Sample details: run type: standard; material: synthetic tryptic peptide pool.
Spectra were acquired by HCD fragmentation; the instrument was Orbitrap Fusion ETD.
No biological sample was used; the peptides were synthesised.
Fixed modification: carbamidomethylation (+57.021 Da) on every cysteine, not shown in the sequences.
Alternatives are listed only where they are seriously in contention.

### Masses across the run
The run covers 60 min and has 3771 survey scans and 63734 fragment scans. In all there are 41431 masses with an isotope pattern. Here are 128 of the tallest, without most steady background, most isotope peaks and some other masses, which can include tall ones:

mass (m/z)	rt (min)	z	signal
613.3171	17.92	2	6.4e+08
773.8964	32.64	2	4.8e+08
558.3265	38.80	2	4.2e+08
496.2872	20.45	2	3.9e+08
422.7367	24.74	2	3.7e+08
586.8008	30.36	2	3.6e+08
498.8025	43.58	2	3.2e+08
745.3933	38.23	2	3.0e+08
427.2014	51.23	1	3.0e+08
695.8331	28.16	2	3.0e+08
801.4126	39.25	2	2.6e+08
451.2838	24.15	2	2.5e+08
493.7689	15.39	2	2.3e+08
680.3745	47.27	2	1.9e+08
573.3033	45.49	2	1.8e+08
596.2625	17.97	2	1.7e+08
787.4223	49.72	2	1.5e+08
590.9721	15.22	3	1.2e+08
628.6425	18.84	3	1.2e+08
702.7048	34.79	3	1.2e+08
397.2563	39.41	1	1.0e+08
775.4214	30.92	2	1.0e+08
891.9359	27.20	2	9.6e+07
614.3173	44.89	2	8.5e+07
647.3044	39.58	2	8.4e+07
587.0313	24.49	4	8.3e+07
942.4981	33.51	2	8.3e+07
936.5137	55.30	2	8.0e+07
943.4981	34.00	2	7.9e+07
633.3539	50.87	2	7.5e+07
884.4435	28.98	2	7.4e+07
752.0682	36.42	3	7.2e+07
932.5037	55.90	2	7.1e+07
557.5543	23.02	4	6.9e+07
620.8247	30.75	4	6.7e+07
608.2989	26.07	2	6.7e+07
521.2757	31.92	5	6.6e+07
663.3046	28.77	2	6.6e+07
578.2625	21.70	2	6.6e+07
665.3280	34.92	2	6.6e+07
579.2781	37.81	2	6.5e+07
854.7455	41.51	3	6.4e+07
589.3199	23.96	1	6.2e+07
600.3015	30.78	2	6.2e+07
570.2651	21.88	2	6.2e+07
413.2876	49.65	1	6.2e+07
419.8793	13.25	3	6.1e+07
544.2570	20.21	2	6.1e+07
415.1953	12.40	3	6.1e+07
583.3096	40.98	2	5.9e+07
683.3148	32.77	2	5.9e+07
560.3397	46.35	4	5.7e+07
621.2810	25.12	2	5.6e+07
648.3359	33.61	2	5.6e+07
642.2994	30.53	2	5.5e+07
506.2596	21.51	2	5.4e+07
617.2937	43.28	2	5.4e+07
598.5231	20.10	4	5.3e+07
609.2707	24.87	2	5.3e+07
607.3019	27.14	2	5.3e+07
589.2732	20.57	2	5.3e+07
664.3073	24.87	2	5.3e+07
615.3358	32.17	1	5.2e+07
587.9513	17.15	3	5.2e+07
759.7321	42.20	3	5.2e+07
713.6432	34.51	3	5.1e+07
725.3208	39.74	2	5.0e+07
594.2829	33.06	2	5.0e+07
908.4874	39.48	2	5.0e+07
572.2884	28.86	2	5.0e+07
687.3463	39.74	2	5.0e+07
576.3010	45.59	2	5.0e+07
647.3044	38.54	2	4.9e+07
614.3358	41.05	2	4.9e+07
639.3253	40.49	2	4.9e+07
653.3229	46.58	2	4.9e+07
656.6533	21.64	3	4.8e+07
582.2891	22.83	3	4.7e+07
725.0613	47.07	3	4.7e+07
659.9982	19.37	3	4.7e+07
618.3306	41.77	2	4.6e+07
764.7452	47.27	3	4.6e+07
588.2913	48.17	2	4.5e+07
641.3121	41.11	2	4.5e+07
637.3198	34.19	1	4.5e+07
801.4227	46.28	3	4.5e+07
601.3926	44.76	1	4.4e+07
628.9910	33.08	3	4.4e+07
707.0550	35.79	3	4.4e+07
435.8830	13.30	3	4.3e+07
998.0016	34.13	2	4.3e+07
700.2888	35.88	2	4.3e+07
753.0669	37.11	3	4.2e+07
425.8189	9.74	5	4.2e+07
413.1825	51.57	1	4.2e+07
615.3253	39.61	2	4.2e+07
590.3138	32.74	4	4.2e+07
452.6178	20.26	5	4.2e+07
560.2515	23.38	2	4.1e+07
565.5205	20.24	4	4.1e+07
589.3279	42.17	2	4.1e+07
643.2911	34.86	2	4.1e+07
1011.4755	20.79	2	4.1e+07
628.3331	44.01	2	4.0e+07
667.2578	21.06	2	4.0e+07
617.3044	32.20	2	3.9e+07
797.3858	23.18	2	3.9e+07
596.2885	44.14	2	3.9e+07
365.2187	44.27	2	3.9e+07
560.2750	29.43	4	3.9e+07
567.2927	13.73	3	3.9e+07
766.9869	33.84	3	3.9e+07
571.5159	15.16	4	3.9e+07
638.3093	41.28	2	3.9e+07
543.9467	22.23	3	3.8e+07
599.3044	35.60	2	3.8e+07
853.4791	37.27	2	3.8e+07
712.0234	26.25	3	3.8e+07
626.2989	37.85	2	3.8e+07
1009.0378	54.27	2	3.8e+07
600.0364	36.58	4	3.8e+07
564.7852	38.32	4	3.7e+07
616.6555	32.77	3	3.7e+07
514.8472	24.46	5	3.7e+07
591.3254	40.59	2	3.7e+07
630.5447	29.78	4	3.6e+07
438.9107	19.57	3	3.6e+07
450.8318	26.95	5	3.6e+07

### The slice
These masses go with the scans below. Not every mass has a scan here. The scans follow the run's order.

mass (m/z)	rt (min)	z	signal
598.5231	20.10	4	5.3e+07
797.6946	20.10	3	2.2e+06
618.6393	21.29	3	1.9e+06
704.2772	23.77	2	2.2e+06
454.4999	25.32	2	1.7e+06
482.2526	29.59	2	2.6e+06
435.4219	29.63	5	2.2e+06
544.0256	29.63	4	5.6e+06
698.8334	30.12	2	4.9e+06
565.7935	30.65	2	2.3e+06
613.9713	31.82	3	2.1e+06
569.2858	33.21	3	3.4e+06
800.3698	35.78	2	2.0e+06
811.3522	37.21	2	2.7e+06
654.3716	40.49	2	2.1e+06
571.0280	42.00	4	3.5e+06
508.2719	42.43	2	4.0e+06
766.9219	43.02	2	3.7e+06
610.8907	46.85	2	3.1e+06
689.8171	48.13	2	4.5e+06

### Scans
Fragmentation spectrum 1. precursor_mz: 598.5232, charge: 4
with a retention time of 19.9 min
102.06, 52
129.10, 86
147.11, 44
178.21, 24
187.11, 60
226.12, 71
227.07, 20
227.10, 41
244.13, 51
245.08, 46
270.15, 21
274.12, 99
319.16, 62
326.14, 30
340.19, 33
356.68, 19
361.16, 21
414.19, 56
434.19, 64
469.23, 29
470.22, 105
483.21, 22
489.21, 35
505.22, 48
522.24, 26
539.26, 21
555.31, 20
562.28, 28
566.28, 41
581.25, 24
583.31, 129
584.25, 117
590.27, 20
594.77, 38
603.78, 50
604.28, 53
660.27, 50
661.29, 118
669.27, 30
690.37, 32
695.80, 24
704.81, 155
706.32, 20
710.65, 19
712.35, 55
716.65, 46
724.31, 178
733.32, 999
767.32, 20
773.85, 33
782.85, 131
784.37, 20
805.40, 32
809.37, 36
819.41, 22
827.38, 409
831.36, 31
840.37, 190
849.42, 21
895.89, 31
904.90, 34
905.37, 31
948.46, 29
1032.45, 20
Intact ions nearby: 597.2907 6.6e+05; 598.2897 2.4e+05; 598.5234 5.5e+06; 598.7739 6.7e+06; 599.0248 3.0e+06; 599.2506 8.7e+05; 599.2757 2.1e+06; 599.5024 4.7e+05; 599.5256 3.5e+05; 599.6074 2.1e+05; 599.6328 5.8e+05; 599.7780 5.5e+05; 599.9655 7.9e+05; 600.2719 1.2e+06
Peaks accounted for: y1 +K = 147.11, y3 +GD = 319.16, y4 +D = 434.19, y5 +K = 562.28, y6 +K = 690.37, y7 +E = 819.41, y8 +E = 948.46, y9^2 +E = 539.26, y10^2 +E = 603.78, y11^2 +D = 661.29, y12^2 +S = 704.81, y13^2 +G = 733.32, y13^3 = 489.21, y14^2 +V = 782.85, y14^3 = 522.24, y15^2 +D = 840.37, y16^2 +E = 904.90, y19^3 +PEI = 716.65, b2 +DK = 244.13, b4 +PE = 470.22, b5 +I = 583.31, b6 +E = 712.35, b6^2 = 356.68, b7 +D = 827.38, b7^2 = 414.19, b19^3 = 710.65, y1-H2O = 129.10, y10-H2O^2 = 594.77, y12-H2O^2 = 695.80, y13-H2O^2 = 724.31, y14-H2O^2 = 773.85, y15-H2O^2 = 831.36, y16-H2O^2 = 895.89, b2-H2O = 226.12, b2-NH3 = 227.10, b5-NH3 = 566.28, b7-H2O = 809.37, a5 = 555.31, internal ED-H2O = 227.07, internal ED = 245.08, internal PEI = 340.19, internal PEIE = 469.23, immonium E = 102.06, y10^2 M+1 = 604.28
Ranked matches:
1. DKPEIEDVGSDEEEEKKDGDK [almost certain, 99%]

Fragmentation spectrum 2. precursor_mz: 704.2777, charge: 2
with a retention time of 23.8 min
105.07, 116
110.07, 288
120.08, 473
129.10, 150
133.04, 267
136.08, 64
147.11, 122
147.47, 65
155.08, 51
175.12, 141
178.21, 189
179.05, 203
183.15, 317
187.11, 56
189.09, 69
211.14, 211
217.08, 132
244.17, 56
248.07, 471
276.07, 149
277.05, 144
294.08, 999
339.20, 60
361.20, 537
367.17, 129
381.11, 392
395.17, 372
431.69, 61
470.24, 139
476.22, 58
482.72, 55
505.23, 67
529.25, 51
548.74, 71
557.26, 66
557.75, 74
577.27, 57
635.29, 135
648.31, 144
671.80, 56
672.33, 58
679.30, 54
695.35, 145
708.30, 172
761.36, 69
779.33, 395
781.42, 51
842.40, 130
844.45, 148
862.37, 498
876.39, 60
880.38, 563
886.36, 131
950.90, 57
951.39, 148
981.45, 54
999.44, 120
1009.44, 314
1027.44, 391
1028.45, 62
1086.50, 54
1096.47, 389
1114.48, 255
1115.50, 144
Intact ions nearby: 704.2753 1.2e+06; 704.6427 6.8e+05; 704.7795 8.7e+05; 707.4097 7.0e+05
Peaks accounted for: y2 +CD = 294.08, y3 +S = 381.11, b4 = 395.17, b7 +PSE = 708.30, b8 +A = 779.33, b9 +T = 880.38, b10 +F = 1027.44, b11 +S = 1114.48, b11^2 = 557.75, y2-H2O = 276.07, b9-H2O = 862.37, b9-H2O^2 = 431.69, b10-H2O = 1009.44, b10-H2O^2 = 505.23, b11-H2O = 1096.47, b11-H2O^2 = 548.74, a4 = 367.17, a10 = 999.44, a11 = 1086.50, internal SE-CO = 189.09, internal SE = 217.08, internal SC = 248.07, immonium H = 110.07, immonium F = 120.08, immonium C(cam) = 133.04, b10 M+1 = 1028.45, b11 M+1 = 1115.50
Ranked matches:
1. DAAHPSEATFSCD [almost certain, 99%]

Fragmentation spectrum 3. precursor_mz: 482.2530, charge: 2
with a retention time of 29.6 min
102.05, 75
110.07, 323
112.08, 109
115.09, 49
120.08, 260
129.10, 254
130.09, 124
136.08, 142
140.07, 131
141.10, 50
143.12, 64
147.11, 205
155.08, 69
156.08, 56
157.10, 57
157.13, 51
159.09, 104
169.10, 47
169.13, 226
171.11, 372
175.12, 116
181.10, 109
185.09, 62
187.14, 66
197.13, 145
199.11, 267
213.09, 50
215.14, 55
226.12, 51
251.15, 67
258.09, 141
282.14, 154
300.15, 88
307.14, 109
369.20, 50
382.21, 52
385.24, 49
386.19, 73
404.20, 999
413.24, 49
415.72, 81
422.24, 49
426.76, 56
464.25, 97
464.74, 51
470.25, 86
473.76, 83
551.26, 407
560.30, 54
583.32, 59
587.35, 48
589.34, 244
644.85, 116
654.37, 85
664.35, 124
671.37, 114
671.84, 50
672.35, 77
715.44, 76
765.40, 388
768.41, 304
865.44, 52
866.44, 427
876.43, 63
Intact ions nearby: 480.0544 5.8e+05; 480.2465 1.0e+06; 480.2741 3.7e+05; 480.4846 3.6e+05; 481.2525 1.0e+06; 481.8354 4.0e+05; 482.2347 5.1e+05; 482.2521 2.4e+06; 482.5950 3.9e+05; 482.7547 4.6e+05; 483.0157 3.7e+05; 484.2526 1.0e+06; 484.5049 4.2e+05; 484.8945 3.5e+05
Peaks accounted for: y1 +K = 147.11, y2 +C = 307.14, y3 +P = 404.20, y4 +F = 551.26, y5 +I = 664.35, y6 +T = 765.40, y7 +T = 866.44, b2 +PT = 199.11, b3 +T = 300.15, b4 +I = 413.24, b5 +F = 560.30, y1-H2O = 129.10, y1-NH3 = 130.09, y3-H2O = 386.19, b2-H2O = 181.10, b3-H2O = 282.14, a2 = 171.11, a4 = 385.24, internal TI-CO = 187.14, internal TI-H2O = 197.13, internal TI = 215.14, internal PC = 258.09, immonium F = 120.08
Ranked matches:
1. PTTIFPCK [almost certain, 99%]

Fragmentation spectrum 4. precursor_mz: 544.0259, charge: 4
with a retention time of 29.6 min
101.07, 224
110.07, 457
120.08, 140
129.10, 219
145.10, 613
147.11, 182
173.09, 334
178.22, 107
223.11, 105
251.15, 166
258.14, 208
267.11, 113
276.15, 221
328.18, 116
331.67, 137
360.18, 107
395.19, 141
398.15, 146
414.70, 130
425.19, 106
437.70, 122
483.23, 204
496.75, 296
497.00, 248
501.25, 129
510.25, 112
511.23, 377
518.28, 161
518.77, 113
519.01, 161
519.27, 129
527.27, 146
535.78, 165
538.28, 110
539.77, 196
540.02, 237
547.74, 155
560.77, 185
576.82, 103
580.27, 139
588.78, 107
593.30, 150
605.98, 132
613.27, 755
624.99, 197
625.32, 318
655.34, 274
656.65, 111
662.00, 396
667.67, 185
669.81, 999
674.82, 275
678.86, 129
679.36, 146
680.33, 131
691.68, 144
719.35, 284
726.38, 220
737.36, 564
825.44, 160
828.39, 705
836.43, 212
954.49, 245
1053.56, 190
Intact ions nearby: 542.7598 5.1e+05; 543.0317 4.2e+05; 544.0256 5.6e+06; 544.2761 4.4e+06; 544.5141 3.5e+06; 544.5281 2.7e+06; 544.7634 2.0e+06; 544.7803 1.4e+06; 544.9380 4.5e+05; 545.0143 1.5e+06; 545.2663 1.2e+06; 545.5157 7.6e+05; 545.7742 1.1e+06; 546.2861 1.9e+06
Peaks accounted for: y1 +K = 147.11, y2 +E = 276.15, y4 +LE = 518.28, y5 +H = 655.34, y5^2 = 328.18, y6 +A = 726.38, y7 +V = 825.44, y8 +E = 954.49, y9 +V = 1053.56, y9^2 = 527.27, y10^2 +V = 576.82, y12^2 +GF = 678.86, y16^3 = 605.98, y17^3 +G = 624.99, y18^3 +Q = 667.67, b2 +TA = 173.09, b7 = 680.33, b9^2 +HG = 437.70, b10^2 +F = 511.23, b11^2 +V = 560.77, b13^2 +VE = 674.82, b14^3 +V = 483.23, y1-H2O = 129.10, y2-H2O = 258.14, y4-NH3 = 501.25, y9-NH3^2 = 518.77, a2 = 145.10, precursor-NH3^4 = 539.77, internal HL = 251.15, immonium Q = 101.07, immonium H = 110.07, immonium F = 120.08, y9-NH3^2 M+1 = 519.27, precursor-NH3^4 M+1 = 540.02, y17^3 M+1 = 625.32, y12^2 M+1 = 679.36
Ranked matches:
1. TAQGHANHGFVVEVAHLEEK [almost certain, 99%]

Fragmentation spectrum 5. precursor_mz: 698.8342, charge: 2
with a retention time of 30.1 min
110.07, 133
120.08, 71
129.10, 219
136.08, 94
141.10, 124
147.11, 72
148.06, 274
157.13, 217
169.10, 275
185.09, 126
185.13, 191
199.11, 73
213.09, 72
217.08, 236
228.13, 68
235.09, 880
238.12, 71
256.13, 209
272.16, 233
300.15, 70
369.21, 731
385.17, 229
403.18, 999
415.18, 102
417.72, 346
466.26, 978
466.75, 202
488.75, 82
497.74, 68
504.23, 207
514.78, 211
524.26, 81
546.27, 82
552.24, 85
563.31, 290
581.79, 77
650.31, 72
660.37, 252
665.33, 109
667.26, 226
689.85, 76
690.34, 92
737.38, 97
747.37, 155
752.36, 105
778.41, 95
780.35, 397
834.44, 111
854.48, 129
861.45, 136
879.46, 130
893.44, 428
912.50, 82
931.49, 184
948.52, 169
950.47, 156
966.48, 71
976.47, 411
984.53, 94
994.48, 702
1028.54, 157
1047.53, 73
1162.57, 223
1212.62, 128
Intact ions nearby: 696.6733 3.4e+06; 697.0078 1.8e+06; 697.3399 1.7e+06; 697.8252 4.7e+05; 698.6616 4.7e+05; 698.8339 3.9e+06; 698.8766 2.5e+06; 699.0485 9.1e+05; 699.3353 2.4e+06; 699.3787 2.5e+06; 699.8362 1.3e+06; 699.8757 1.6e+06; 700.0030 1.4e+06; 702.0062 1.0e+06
Peaks accounted for: y1 +E = 148.06, y2 +S = 235.09, y4 +PA = 403.18, y5 +T = 504.23, b2 +DP = 213.09, b6 = 667.26, b7 +I = 780.35, b8 +L = 893.44, b9 +T = 994.48, b9^2 = 497.74, b10^2 +P = 546.27, b11 +A = 1162.57, b11^2 = 581.79, y2-H2O = 217.08, y4-H2O = 385.17, b9-H2O = 976.47, b9-H2O^2 = 488.75, a2 = 185.09, a7 = 752.36, a9 = 966.48, internal PA-CO = 141.10, internal PA = 169.10, internal TP = 199.11, internal PAS-H2O = 238.12, internal PAS = 256.13, internal PSET = 415.18, internal PSETH = 552.24, internal PSETHI = 665.33, immonium H = 110.07
Ranked matches:
1. DPSETHILTPASE [almost certain, 99%]

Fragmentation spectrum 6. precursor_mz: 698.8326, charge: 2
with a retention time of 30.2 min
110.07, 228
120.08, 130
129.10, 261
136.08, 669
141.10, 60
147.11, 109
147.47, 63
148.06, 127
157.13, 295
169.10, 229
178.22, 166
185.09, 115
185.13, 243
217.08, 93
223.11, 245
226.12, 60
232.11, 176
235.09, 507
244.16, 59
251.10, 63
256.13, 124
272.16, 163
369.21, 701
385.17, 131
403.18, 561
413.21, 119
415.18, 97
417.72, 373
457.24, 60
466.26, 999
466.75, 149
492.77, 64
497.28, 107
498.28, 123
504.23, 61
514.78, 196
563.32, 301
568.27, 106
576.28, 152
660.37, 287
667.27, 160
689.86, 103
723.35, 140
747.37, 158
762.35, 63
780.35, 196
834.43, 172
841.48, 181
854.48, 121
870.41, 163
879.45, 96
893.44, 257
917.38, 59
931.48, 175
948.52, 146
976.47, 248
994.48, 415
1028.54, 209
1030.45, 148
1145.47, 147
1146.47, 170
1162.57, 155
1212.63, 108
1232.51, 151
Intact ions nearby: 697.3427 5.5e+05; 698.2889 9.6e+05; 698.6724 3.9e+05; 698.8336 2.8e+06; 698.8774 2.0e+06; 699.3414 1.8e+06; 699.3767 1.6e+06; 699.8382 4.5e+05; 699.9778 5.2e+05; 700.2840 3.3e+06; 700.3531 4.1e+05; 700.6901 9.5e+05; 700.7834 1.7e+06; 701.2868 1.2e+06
Same precursor as scan 5 and at about the same time. Shared peaks include scan 5's b7, b8, b9, b11, y1, y2, y4 and y5.
Peaks accounted for: y1 +E = 148.06, y2 +S = 235.09, y4 +PA = 403.18, y5 +T = 504.23, b6 = 667.27, b7 +I = 780.35, b8 +L = 893.44, b9 +T = 994.48, b11 +PA = 1162.57, y2-H2O = 217.08, y4-H2O = 385.17, b9-H2O = 976.47, a2 = 185.09, internal PAS = 256.13, internal PSET = 415.18, immonium H = 110.07
Ranked matches:
1. DPSETHILTPASE [almost certain, 99%]

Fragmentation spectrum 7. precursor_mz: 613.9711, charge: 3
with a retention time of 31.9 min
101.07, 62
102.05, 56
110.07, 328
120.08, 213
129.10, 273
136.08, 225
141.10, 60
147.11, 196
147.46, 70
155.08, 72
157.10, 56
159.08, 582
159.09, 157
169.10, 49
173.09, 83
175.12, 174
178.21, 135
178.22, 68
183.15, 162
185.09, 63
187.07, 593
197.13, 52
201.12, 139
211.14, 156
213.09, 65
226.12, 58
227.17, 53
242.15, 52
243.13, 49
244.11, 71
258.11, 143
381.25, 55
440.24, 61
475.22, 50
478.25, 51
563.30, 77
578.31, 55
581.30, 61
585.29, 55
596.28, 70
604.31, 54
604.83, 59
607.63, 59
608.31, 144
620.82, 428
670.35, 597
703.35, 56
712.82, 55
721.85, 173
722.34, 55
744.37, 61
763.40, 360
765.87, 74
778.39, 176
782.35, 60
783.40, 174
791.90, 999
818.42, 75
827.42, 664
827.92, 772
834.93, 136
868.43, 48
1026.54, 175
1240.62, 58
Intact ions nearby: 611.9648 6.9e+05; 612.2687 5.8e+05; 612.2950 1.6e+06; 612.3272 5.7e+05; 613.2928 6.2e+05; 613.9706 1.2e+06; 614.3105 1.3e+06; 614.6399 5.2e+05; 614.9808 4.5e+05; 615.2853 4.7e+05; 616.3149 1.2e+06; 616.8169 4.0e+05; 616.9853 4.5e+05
Peaks accounted for: y1 +R = 175.12, y3 +QH = 440.24, y6 +ETL = 783.40, y8 +DK = 1026.54, y9^2 +V = 563.30, y10 +D = 1240.62, y10^2 = 620.82, y11^2 +V = 670.35, y12^2 +W = 763.40, y13^2 +G = 791.90, y14^2 +A = 827.42, b2 +DA = 187.07, b3 +A = 258.11, y14-H2O^2 = 818.42, a2 = 159.08, internal LQ = 242.15, internal GW = 244.11, immonium Q = 101.07, immonium E = 102.05, immonium H = 110.07, immonium W = 159.09, y14^2 M+1 = 827.92
Ranked matches:
1. DAAGWVDVDKETLQHR [almost certain, 99%]

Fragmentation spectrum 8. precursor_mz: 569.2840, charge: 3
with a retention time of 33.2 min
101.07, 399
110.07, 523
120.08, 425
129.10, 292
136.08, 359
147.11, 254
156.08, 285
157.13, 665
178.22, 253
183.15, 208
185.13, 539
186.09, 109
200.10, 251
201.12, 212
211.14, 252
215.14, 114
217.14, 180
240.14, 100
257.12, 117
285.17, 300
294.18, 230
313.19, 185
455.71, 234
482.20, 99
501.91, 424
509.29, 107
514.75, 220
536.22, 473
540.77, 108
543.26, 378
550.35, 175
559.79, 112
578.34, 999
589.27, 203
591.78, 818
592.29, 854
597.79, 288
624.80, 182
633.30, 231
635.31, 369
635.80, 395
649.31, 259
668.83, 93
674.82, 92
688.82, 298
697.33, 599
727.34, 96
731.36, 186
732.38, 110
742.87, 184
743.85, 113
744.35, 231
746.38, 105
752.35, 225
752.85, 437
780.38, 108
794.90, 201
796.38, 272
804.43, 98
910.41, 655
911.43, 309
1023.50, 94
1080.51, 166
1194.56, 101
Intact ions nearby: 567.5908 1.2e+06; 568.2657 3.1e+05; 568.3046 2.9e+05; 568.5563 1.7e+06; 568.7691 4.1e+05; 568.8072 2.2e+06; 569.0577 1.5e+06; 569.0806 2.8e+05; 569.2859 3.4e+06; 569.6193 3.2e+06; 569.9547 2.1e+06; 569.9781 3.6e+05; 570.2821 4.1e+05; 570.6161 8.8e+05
Peaks accounted for: y1 +H = 156.08, y4 +HEN = 536.22, y5 +L = 649.31, y6 +F = 796.38, y7 +N = 910.41, y7^2 = 455.71, y8 +I = 1023.50, y9 +G = 1080.51, y9^2 = 540.77, y10 +N = 1194.56, y10^2 = 597.79, y11^2 +A = 633.30, y12^2 +A = 668.83, y13^2 +G = 697.33, b2 +IA = 185.13, b3 +Q = 313.19, y10-NH3^2 = 589.27, y13-NH3^2 = 688.82, y14-H2O^2 = 752.35, y14-NH3^2 = 752.85, a2 = 157.13, internal QG = 186.09, internal AQ = 200.10, internal AQG = 257.12, immonium Q = 101.07, immonium H = 110.07, immonium F = 120.08, y7 M+1 = 911.43
Ranked matches:
1. IAQGAANGINFLHENH [almost certain, 99%]

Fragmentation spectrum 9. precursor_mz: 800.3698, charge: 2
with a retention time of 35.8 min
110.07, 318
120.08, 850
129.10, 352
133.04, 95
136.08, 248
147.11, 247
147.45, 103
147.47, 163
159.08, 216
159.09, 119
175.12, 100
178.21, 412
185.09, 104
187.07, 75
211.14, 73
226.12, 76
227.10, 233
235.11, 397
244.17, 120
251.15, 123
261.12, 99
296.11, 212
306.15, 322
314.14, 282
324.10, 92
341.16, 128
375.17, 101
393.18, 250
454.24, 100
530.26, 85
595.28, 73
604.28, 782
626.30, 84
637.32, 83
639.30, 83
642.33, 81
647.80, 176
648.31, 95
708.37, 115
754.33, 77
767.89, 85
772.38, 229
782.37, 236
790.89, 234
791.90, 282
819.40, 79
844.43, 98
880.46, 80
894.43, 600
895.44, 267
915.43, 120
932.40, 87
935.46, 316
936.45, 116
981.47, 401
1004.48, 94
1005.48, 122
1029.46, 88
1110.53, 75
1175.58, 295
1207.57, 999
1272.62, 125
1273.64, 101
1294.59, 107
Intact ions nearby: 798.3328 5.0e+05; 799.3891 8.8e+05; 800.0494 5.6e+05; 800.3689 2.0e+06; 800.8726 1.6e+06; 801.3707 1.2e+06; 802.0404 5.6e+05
Peaks accounted for: y3 +HQG = 341.16, y4 +L = 454.24, y8 = 894.43, y9 +S = 981.47, y11 +PE = 1207.57, y11^2 = 604.28, y12 +S = 1294.59, y12^2 = 647.80, b2 +SA = 159.08, b3 +F = 306.15, b4 +S = 393.18, y2-NH3 = 187.07, y11-H2O^2 = 595.28, b4-H2O = 375.17, internal SP = 185.09, internal PE = 227.10, internal FS = 235.11, internal LH = 251.15, internal SPE = 314.14, internal PESPDL = 639.30, immonium H = 110.07, immonium F = 120.08, y12^2 M+1 = 648.31, y8 M+1 = 895.44
Ranked matches:
1. SAFSPESPDLDLHQG [almost certain, 99%]

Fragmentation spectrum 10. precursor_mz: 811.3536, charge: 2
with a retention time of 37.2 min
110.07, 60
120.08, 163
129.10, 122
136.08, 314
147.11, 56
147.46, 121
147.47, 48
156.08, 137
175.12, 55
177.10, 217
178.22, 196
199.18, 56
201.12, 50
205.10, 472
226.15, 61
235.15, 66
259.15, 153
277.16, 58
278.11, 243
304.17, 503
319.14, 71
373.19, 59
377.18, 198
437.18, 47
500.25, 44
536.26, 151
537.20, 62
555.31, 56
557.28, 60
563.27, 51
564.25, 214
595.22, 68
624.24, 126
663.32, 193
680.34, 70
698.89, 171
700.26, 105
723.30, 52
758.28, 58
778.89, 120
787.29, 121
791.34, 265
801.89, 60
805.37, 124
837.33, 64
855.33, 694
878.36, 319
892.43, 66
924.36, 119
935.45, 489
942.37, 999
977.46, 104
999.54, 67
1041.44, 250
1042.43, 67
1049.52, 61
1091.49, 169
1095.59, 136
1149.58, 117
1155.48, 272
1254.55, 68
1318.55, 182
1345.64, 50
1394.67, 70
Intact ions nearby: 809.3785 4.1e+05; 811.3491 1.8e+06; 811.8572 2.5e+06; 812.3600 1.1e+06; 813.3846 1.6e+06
Peaks accounted for: y1 +H = 156.08, y2 +Y = 319.14, y4 +M(ox)E = 595.22, y5 +Y = 758.28, y6 +P = 855.33, y7 +S = 942.37, y8 +V = 1041.44, y9 +N = 1155.48, y10 +Y = 1318.55, b2 +GF = 205.10, b3 +V = 304.17, b6 +YNV = 680.34, y6-CH4SO = 791.34, y6-H2O = 837.33, y7-CH4SO = 878.36, y7-H2O = 924.36, y9-CH4SO = 1091.49, y10-CH4SO = 1254.55, b5-NH3 = 564.25, b6-NH3 = 663.32, a2 = 177.10, internal YN = 278.11, internal VYN = 377.18, internal PYM(ox)E = 537.20, internal PYM(ox)EY = 700.26, immonium H = 110.07, immonium F = 120.08, immonium Y = 136.08, y8 M+1 = 1042.43
Ranked matches:
1. GFVYNVSPYM(ox)EYH [almost certain, 99%]

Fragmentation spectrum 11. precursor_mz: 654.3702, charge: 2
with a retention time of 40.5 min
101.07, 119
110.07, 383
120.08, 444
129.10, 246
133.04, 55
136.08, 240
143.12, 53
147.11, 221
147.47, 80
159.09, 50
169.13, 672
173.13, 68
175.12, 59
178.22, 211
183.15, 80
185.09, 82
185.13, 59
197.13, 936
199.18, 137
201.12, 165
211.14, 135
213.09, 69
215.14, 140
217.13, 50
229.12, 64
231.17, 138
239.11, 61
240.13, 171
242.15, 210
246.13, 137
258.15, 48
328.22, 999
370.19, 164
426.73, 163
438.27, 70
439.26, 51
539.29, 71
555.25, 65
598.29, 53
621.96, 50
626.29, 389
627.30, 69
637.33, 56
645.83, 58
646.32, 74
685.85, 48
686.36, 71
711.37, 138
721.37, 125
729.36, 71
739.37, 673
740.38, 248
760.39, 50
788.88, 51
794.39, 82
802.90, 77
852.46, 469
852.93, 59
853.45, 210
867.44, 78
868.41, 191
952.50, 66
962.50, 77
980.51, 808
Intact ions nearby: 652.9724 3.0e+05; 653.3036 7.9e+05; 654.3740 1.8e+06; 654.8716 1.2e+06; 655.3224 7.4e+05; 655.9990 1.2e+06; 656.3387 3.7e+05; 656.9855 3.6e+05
Peaks accounted for: y2 +VL = 231.17, y3 +P = 328.22, b2 +TH = 239.11, b5 +TSQ = 555.25, b6 +A = 626.29, b7 +I = 739.37, b7^2 = 370.19, b8 +L = 852.46, b8^2 = 426.73, b9 +Q = 980.51, b10^2 +P = 539.29, y4-H2O = 438.27, y4-NH3 = 439.26, b7-H2O = 721.37, b9-H2O = 962.50, a6 = 598.29, a7 = 711.37, internal PV-CO = 169.13, internal AI = 185.13, internal PV = 197.13, internal LQ = 242.15, immonium Q = 101.07, immonium H = 110.07, b7 M+1 = 740.38, b8 M+1 = 853.45
Ranked matches:
1. THTSQAILQPVL [almost certain, 99%]

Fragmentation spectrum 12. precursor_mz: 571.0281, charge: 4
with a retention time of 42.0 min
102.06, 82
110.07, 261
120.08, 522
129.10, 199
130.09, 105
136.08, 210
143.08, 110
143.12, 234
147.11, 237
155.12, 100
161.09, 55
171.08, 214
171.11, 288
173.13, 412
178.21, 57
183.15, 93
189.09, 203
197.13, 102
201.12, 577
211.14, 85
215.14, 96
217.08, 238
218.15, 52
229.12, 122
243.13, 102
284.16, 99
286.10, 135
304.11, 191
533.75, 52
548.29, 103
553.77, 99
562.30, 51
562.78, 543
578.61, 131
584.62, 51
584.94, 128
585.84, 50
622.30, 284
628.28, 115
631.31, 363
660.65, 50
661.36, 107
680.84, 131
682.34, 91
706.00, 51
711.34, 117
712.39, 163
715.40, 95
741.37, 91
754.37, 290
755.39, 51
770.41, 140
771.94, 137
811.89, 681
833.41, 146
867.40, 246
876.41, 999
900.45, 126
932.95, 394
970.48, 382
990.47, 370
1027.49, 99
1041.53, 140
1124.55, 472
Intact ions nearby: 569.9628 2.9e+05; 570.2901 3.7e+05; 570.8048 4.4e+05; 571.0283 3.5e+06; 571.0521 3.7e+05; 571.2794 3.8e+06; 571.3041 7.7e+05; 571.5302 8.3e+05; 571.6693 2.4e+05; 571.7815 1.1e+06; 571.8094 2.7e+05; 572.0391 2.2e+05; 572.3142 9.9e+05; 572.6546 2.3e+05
Peaks accounted for: y1 +K = 147.11, y2 +A = 218.15, y5 +SGW = 548.29, y6 +L = 661.36, y8 +GD = 833.41, y9 +H = 970.48, y10 +G = 1027.49, y11 +P = 1124.55, y11^2 = 562.78, y12^2 +H = 631.31, y13^2 +V = 680.84, y14^2 +F = 754.37, y15^2 +D = 811.89, y16^2 +E = 876.41, y16^3 = 584.62, y17^2 +I = 932.95, y17^3 = 622.30, y18^2 +D = 990.47, y18^3 = 660.65, b2 +LS = 201.12, b16^2 = 867.40, b16^3 = 578.61, y1-H2O = 129.10, y1-NH3 = 130.09, y11-H2O^2 = 553.77, b3-H2O = 284.16, a2 = 173.13, internal ST-CO = 161.09, internal ST-H2O = 171.08, internal ST = 189.09, internal IE-CO = 215.14, internal TD = 217.08, internal DI = 229.12, internal IE = 243.13, internal STD-H2O = 286.10, internal STD = 304.11, immonium E = 102.06, immonium H = 110.07, immonium F = 120.08
Ranked matches:
1. LSTDIEDFVHPGHGDLSGWAK [almost certain, 99%]

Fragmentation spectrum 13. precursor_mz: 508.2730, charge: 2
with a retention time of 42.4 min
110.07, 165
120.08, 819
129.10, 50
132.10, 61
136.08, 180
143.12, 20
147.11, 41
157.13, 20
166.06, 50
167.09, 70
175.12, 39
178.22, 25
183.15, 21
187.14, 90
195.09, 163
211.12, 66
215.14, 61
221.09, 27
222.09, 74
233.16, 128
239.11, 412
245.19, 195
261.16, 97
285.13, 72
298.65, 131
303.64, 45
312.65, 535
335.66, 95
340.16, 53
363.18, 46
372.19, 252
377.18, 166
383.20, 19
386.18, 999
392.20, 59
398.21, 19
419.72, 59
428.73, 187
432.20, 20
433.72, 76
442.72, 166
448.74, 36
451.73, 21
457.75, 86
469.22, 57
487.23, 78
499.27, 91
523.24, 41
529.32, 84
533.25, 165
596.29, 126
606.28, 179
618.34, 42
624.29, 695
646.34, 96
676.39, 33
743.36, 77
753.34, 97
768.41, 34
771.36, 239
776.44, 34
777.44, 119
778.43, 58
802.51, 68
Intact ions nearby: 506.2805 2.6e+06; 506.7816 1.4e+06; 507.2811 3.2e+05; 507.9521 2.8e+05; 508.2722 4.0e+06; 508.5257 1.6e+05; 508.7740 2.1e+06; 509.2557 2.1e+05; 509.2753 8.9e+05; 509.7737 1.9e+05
Peaks accounted for: y1 +L = 132.10, y2 +L = 245.19, y4 +HF = 529.32, y5 +F = 676.39, y6 +T = 777.44, y7^2 +H = 457.75, b2 +TH = 239.11, b3 +T = 340.16, b4 +F = 487.23, b5 +H = 624.29, b5^2 = 312.65, b6 +F = 771.36, b6^2 = 386.18, b7^2 +L = 442.72, y7-H2O^2 = 448.74, b4-H2O = 469.22, b5-H2O = 606.28, b5-H2O^2 = 303.64, b6-H2O = 753.34, b6-H2O^2 = 377.18, b7-H2O^2 = 433.72, a2 = 211.12, a5 = 596.29, a6 = 743.36, precursor-H2O^2 = 499.27, internal FL-CO = 233.16, internal FL = 261.16, internal FH = 285.13, internal HFL = 398.21, internal FHF = 432.20, internal HTFH = 523.24, internal TFHF = 533.25, immonium H = 110.07, immonium F = 120.08, y6 M+1 = 778.43
Ranked matches:
1. THTFHFLL [almost certain, 99%]

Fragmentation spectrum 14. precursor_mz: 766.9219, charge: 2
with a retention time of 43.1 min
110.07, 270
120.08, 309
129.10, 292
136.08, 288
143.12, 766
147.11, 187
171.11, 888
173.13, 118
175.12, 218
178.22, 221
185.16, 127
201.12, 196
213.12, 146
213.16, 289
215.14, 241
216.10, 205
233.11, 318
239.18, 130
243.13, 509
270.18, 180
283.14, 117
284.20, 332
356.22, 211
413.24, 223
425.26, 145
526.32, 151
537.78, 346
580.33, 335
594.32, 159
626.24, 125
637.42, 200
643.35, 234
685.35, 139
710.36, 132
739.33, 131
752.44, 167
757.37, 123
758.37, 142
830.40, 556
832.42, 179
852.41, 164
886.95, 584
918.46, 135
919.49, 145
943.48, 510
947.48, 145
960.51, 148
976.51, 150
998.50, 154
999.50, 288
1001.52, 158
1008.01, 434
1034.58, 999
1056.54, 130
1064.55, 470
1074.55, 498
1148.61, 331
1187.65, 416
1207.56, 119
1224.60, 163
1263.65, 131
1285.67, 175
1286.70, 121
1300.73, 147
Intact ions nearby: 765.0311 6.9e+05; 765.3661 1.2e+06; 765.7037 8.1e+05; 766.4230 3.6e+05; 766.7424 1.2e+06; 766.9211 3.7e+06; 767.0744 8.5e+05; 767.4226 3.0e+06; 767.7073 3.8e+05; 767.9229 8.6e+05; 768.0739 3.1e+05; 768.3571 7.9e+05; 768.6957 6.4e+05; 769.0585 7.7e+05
Peaks accounted for: y2 +VD = 233.11, y11 = 1263.65, b2 +AV = 171.11, b3 +V = 270.18, b7 = 685.35, b8 +F = 832.42, b9 +K = 960.51, b10 +N = 1074.55, b10^2 = 537.78, b11 +I = 1187.65, b11^2 = 594.32, b12 +L = 1300.73, b9-NH3 = 943.48, b10-H2O = 1056.54, a2 = 143.12, immonium F = 120.08
Ranked matches:
1. AVVESQAFKNILVD [almost certain, 99%]

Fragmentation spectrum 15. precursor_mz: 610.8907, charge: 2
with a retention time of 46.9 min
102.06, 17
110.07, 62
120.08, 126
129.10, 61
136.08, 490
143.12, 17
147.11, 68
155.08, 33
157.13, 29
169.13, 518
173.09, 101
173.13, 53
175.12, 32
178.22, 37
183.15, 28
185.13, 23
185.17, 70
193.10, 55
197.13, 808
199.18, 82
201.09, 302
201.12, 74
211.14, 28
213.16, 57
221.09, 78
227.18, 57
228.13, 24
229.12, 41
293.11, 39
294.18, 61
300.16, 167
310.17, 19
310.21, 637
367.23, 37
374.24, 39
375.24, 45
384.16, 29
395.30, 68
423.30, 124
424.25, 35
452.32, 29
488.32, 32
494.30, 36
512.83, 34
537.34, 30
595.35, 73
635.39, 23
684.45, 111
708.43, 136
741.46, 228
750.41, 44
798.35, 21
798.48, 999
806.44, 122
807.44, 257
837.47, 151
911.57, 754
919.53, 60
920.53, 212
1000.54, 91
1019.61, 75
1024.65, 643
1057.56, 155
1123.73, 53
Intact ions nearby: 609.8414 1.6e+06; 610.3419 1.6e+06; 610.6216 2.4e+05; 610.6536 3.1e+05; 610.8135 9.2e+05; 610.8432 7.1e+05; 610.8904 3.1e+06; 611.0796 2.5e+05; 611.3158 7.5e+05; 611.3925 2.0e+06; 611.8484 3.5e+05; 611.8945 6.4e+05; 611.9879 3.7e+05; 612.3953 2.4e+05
Peaks accounted for: y1 +R = 175.12, y3 +SL = 375.24, y4 +I = 488.32, y6 +PV = 684.45, y7 +G = 741.46, y8 +G = 798.48, y9 +L = 911.57, y10 +I = 1024.65, y10^2 = 512.83, b2 +PV = 197.13, b3 +I = 310.21, b4 +L = 423.30, b6 +GG = 537.34, a2 = 169.13, a4 = 395.30, internal GP = 155.08, internal IS-CO = 173.13, internal VI-CO = 185.17, internal IL-CO = 199.18, internal IS = 201.12, internal VI = 213.16, internal IL = 227.18, internal LGG = 228.13, internal GPVI = 367.23
Ranked matches:
1. PVILGGPVISLR [almost certain, 99%]

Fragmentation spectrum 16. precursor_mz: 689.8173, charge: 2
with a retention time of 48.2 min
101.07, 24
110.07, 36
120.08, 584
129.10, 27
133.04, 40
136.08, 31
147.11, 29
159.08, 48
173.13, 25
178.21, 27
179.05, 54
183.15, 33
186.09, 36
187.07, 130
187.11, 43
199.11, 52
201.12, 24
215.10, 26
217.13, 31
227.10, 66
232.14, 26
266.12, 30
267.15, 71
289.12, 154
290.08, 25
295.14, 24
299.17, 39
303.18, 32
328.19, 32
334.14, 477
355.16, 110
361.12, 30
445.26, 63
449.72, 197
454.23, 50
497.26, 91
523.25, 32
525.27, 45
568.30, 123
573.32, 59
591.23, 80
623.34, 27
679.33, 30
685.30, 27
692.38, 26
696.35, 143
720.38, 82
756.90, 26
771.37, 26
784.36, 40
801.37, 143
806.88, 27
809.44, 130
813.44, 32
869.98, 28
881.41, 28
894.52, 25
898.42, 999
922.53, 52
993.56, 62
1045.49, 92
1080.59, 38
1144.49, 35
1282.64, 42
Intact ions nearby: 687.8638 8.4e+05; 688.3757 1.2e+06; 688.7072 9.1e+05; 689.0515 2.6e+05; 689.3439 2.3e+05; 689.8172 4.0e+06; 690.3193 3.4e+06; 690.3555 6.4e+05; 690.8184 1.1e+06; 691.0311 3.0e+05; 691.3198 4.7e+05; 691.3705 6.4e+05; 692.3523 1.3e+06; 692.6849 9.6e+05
Peaks accounted for: y1 +C = 179.05, y4 +HQF = 591.23, y6 +PL = 801.37, y7 +P = 898.42, y7^2 = 449.72, y8 +F = 1045.49, y8^2 = 523.25, b2 +DA = 187.07, b3 +F = 334.14, b8-H2O^2 = 454.23, a2 = 159.08, internal HQ = 266.12, internal FF-CO = 267.15, internal FF = 295.14, internal PPLH = 445.26, internal PPLHQ = 573.32, internal PPLHQF = 720.38, immonium Q = 101.07, immonium H = 110.07, immonium F = 120.08, immonium C(cam) = 133.04
Ranked matches:
1. DAFFPPLHQFC [almost certain, 99%]

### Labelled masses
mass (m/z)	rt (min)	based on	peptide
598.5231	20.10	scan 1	DKPEIEDVGSDEEEEKKDGDK
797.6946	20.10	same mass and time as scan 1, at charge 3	DKPEIEDVGSDEEEEKKDGDK
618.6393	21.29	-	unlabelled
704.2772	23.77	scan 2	DAAHPSEATFSCD
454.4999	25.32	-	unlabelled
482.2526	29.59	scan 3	PTTIFPCK
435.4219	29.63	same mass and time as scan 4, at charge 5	TAQGHANHGFVVEVAHLEEK
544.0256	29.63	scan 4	TAQGHANHGFVVEVAHLEEK
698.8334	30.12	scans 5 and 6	DPSETHILTPASE
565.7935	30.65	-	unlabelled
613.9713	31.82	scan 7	DAAGWVDVDKETLQHR
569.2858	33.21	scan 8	IAQGAANGINFLHENH
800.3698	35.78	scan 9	SAFSPESPDLDLHQG
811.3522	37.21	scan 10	GFVYNVSPYM(ox)EYH
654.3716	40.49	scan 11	THTSQAILQPVL
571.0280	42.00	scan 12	LSTDIEDFVHPGHGDLSGWAK
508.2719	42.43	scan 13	THTFHFLL
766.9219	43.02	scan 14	AVVESQAFKNILVD
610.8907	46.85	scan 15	PVILGGPVISLR
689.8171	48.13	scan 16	DAFFPPLHQFC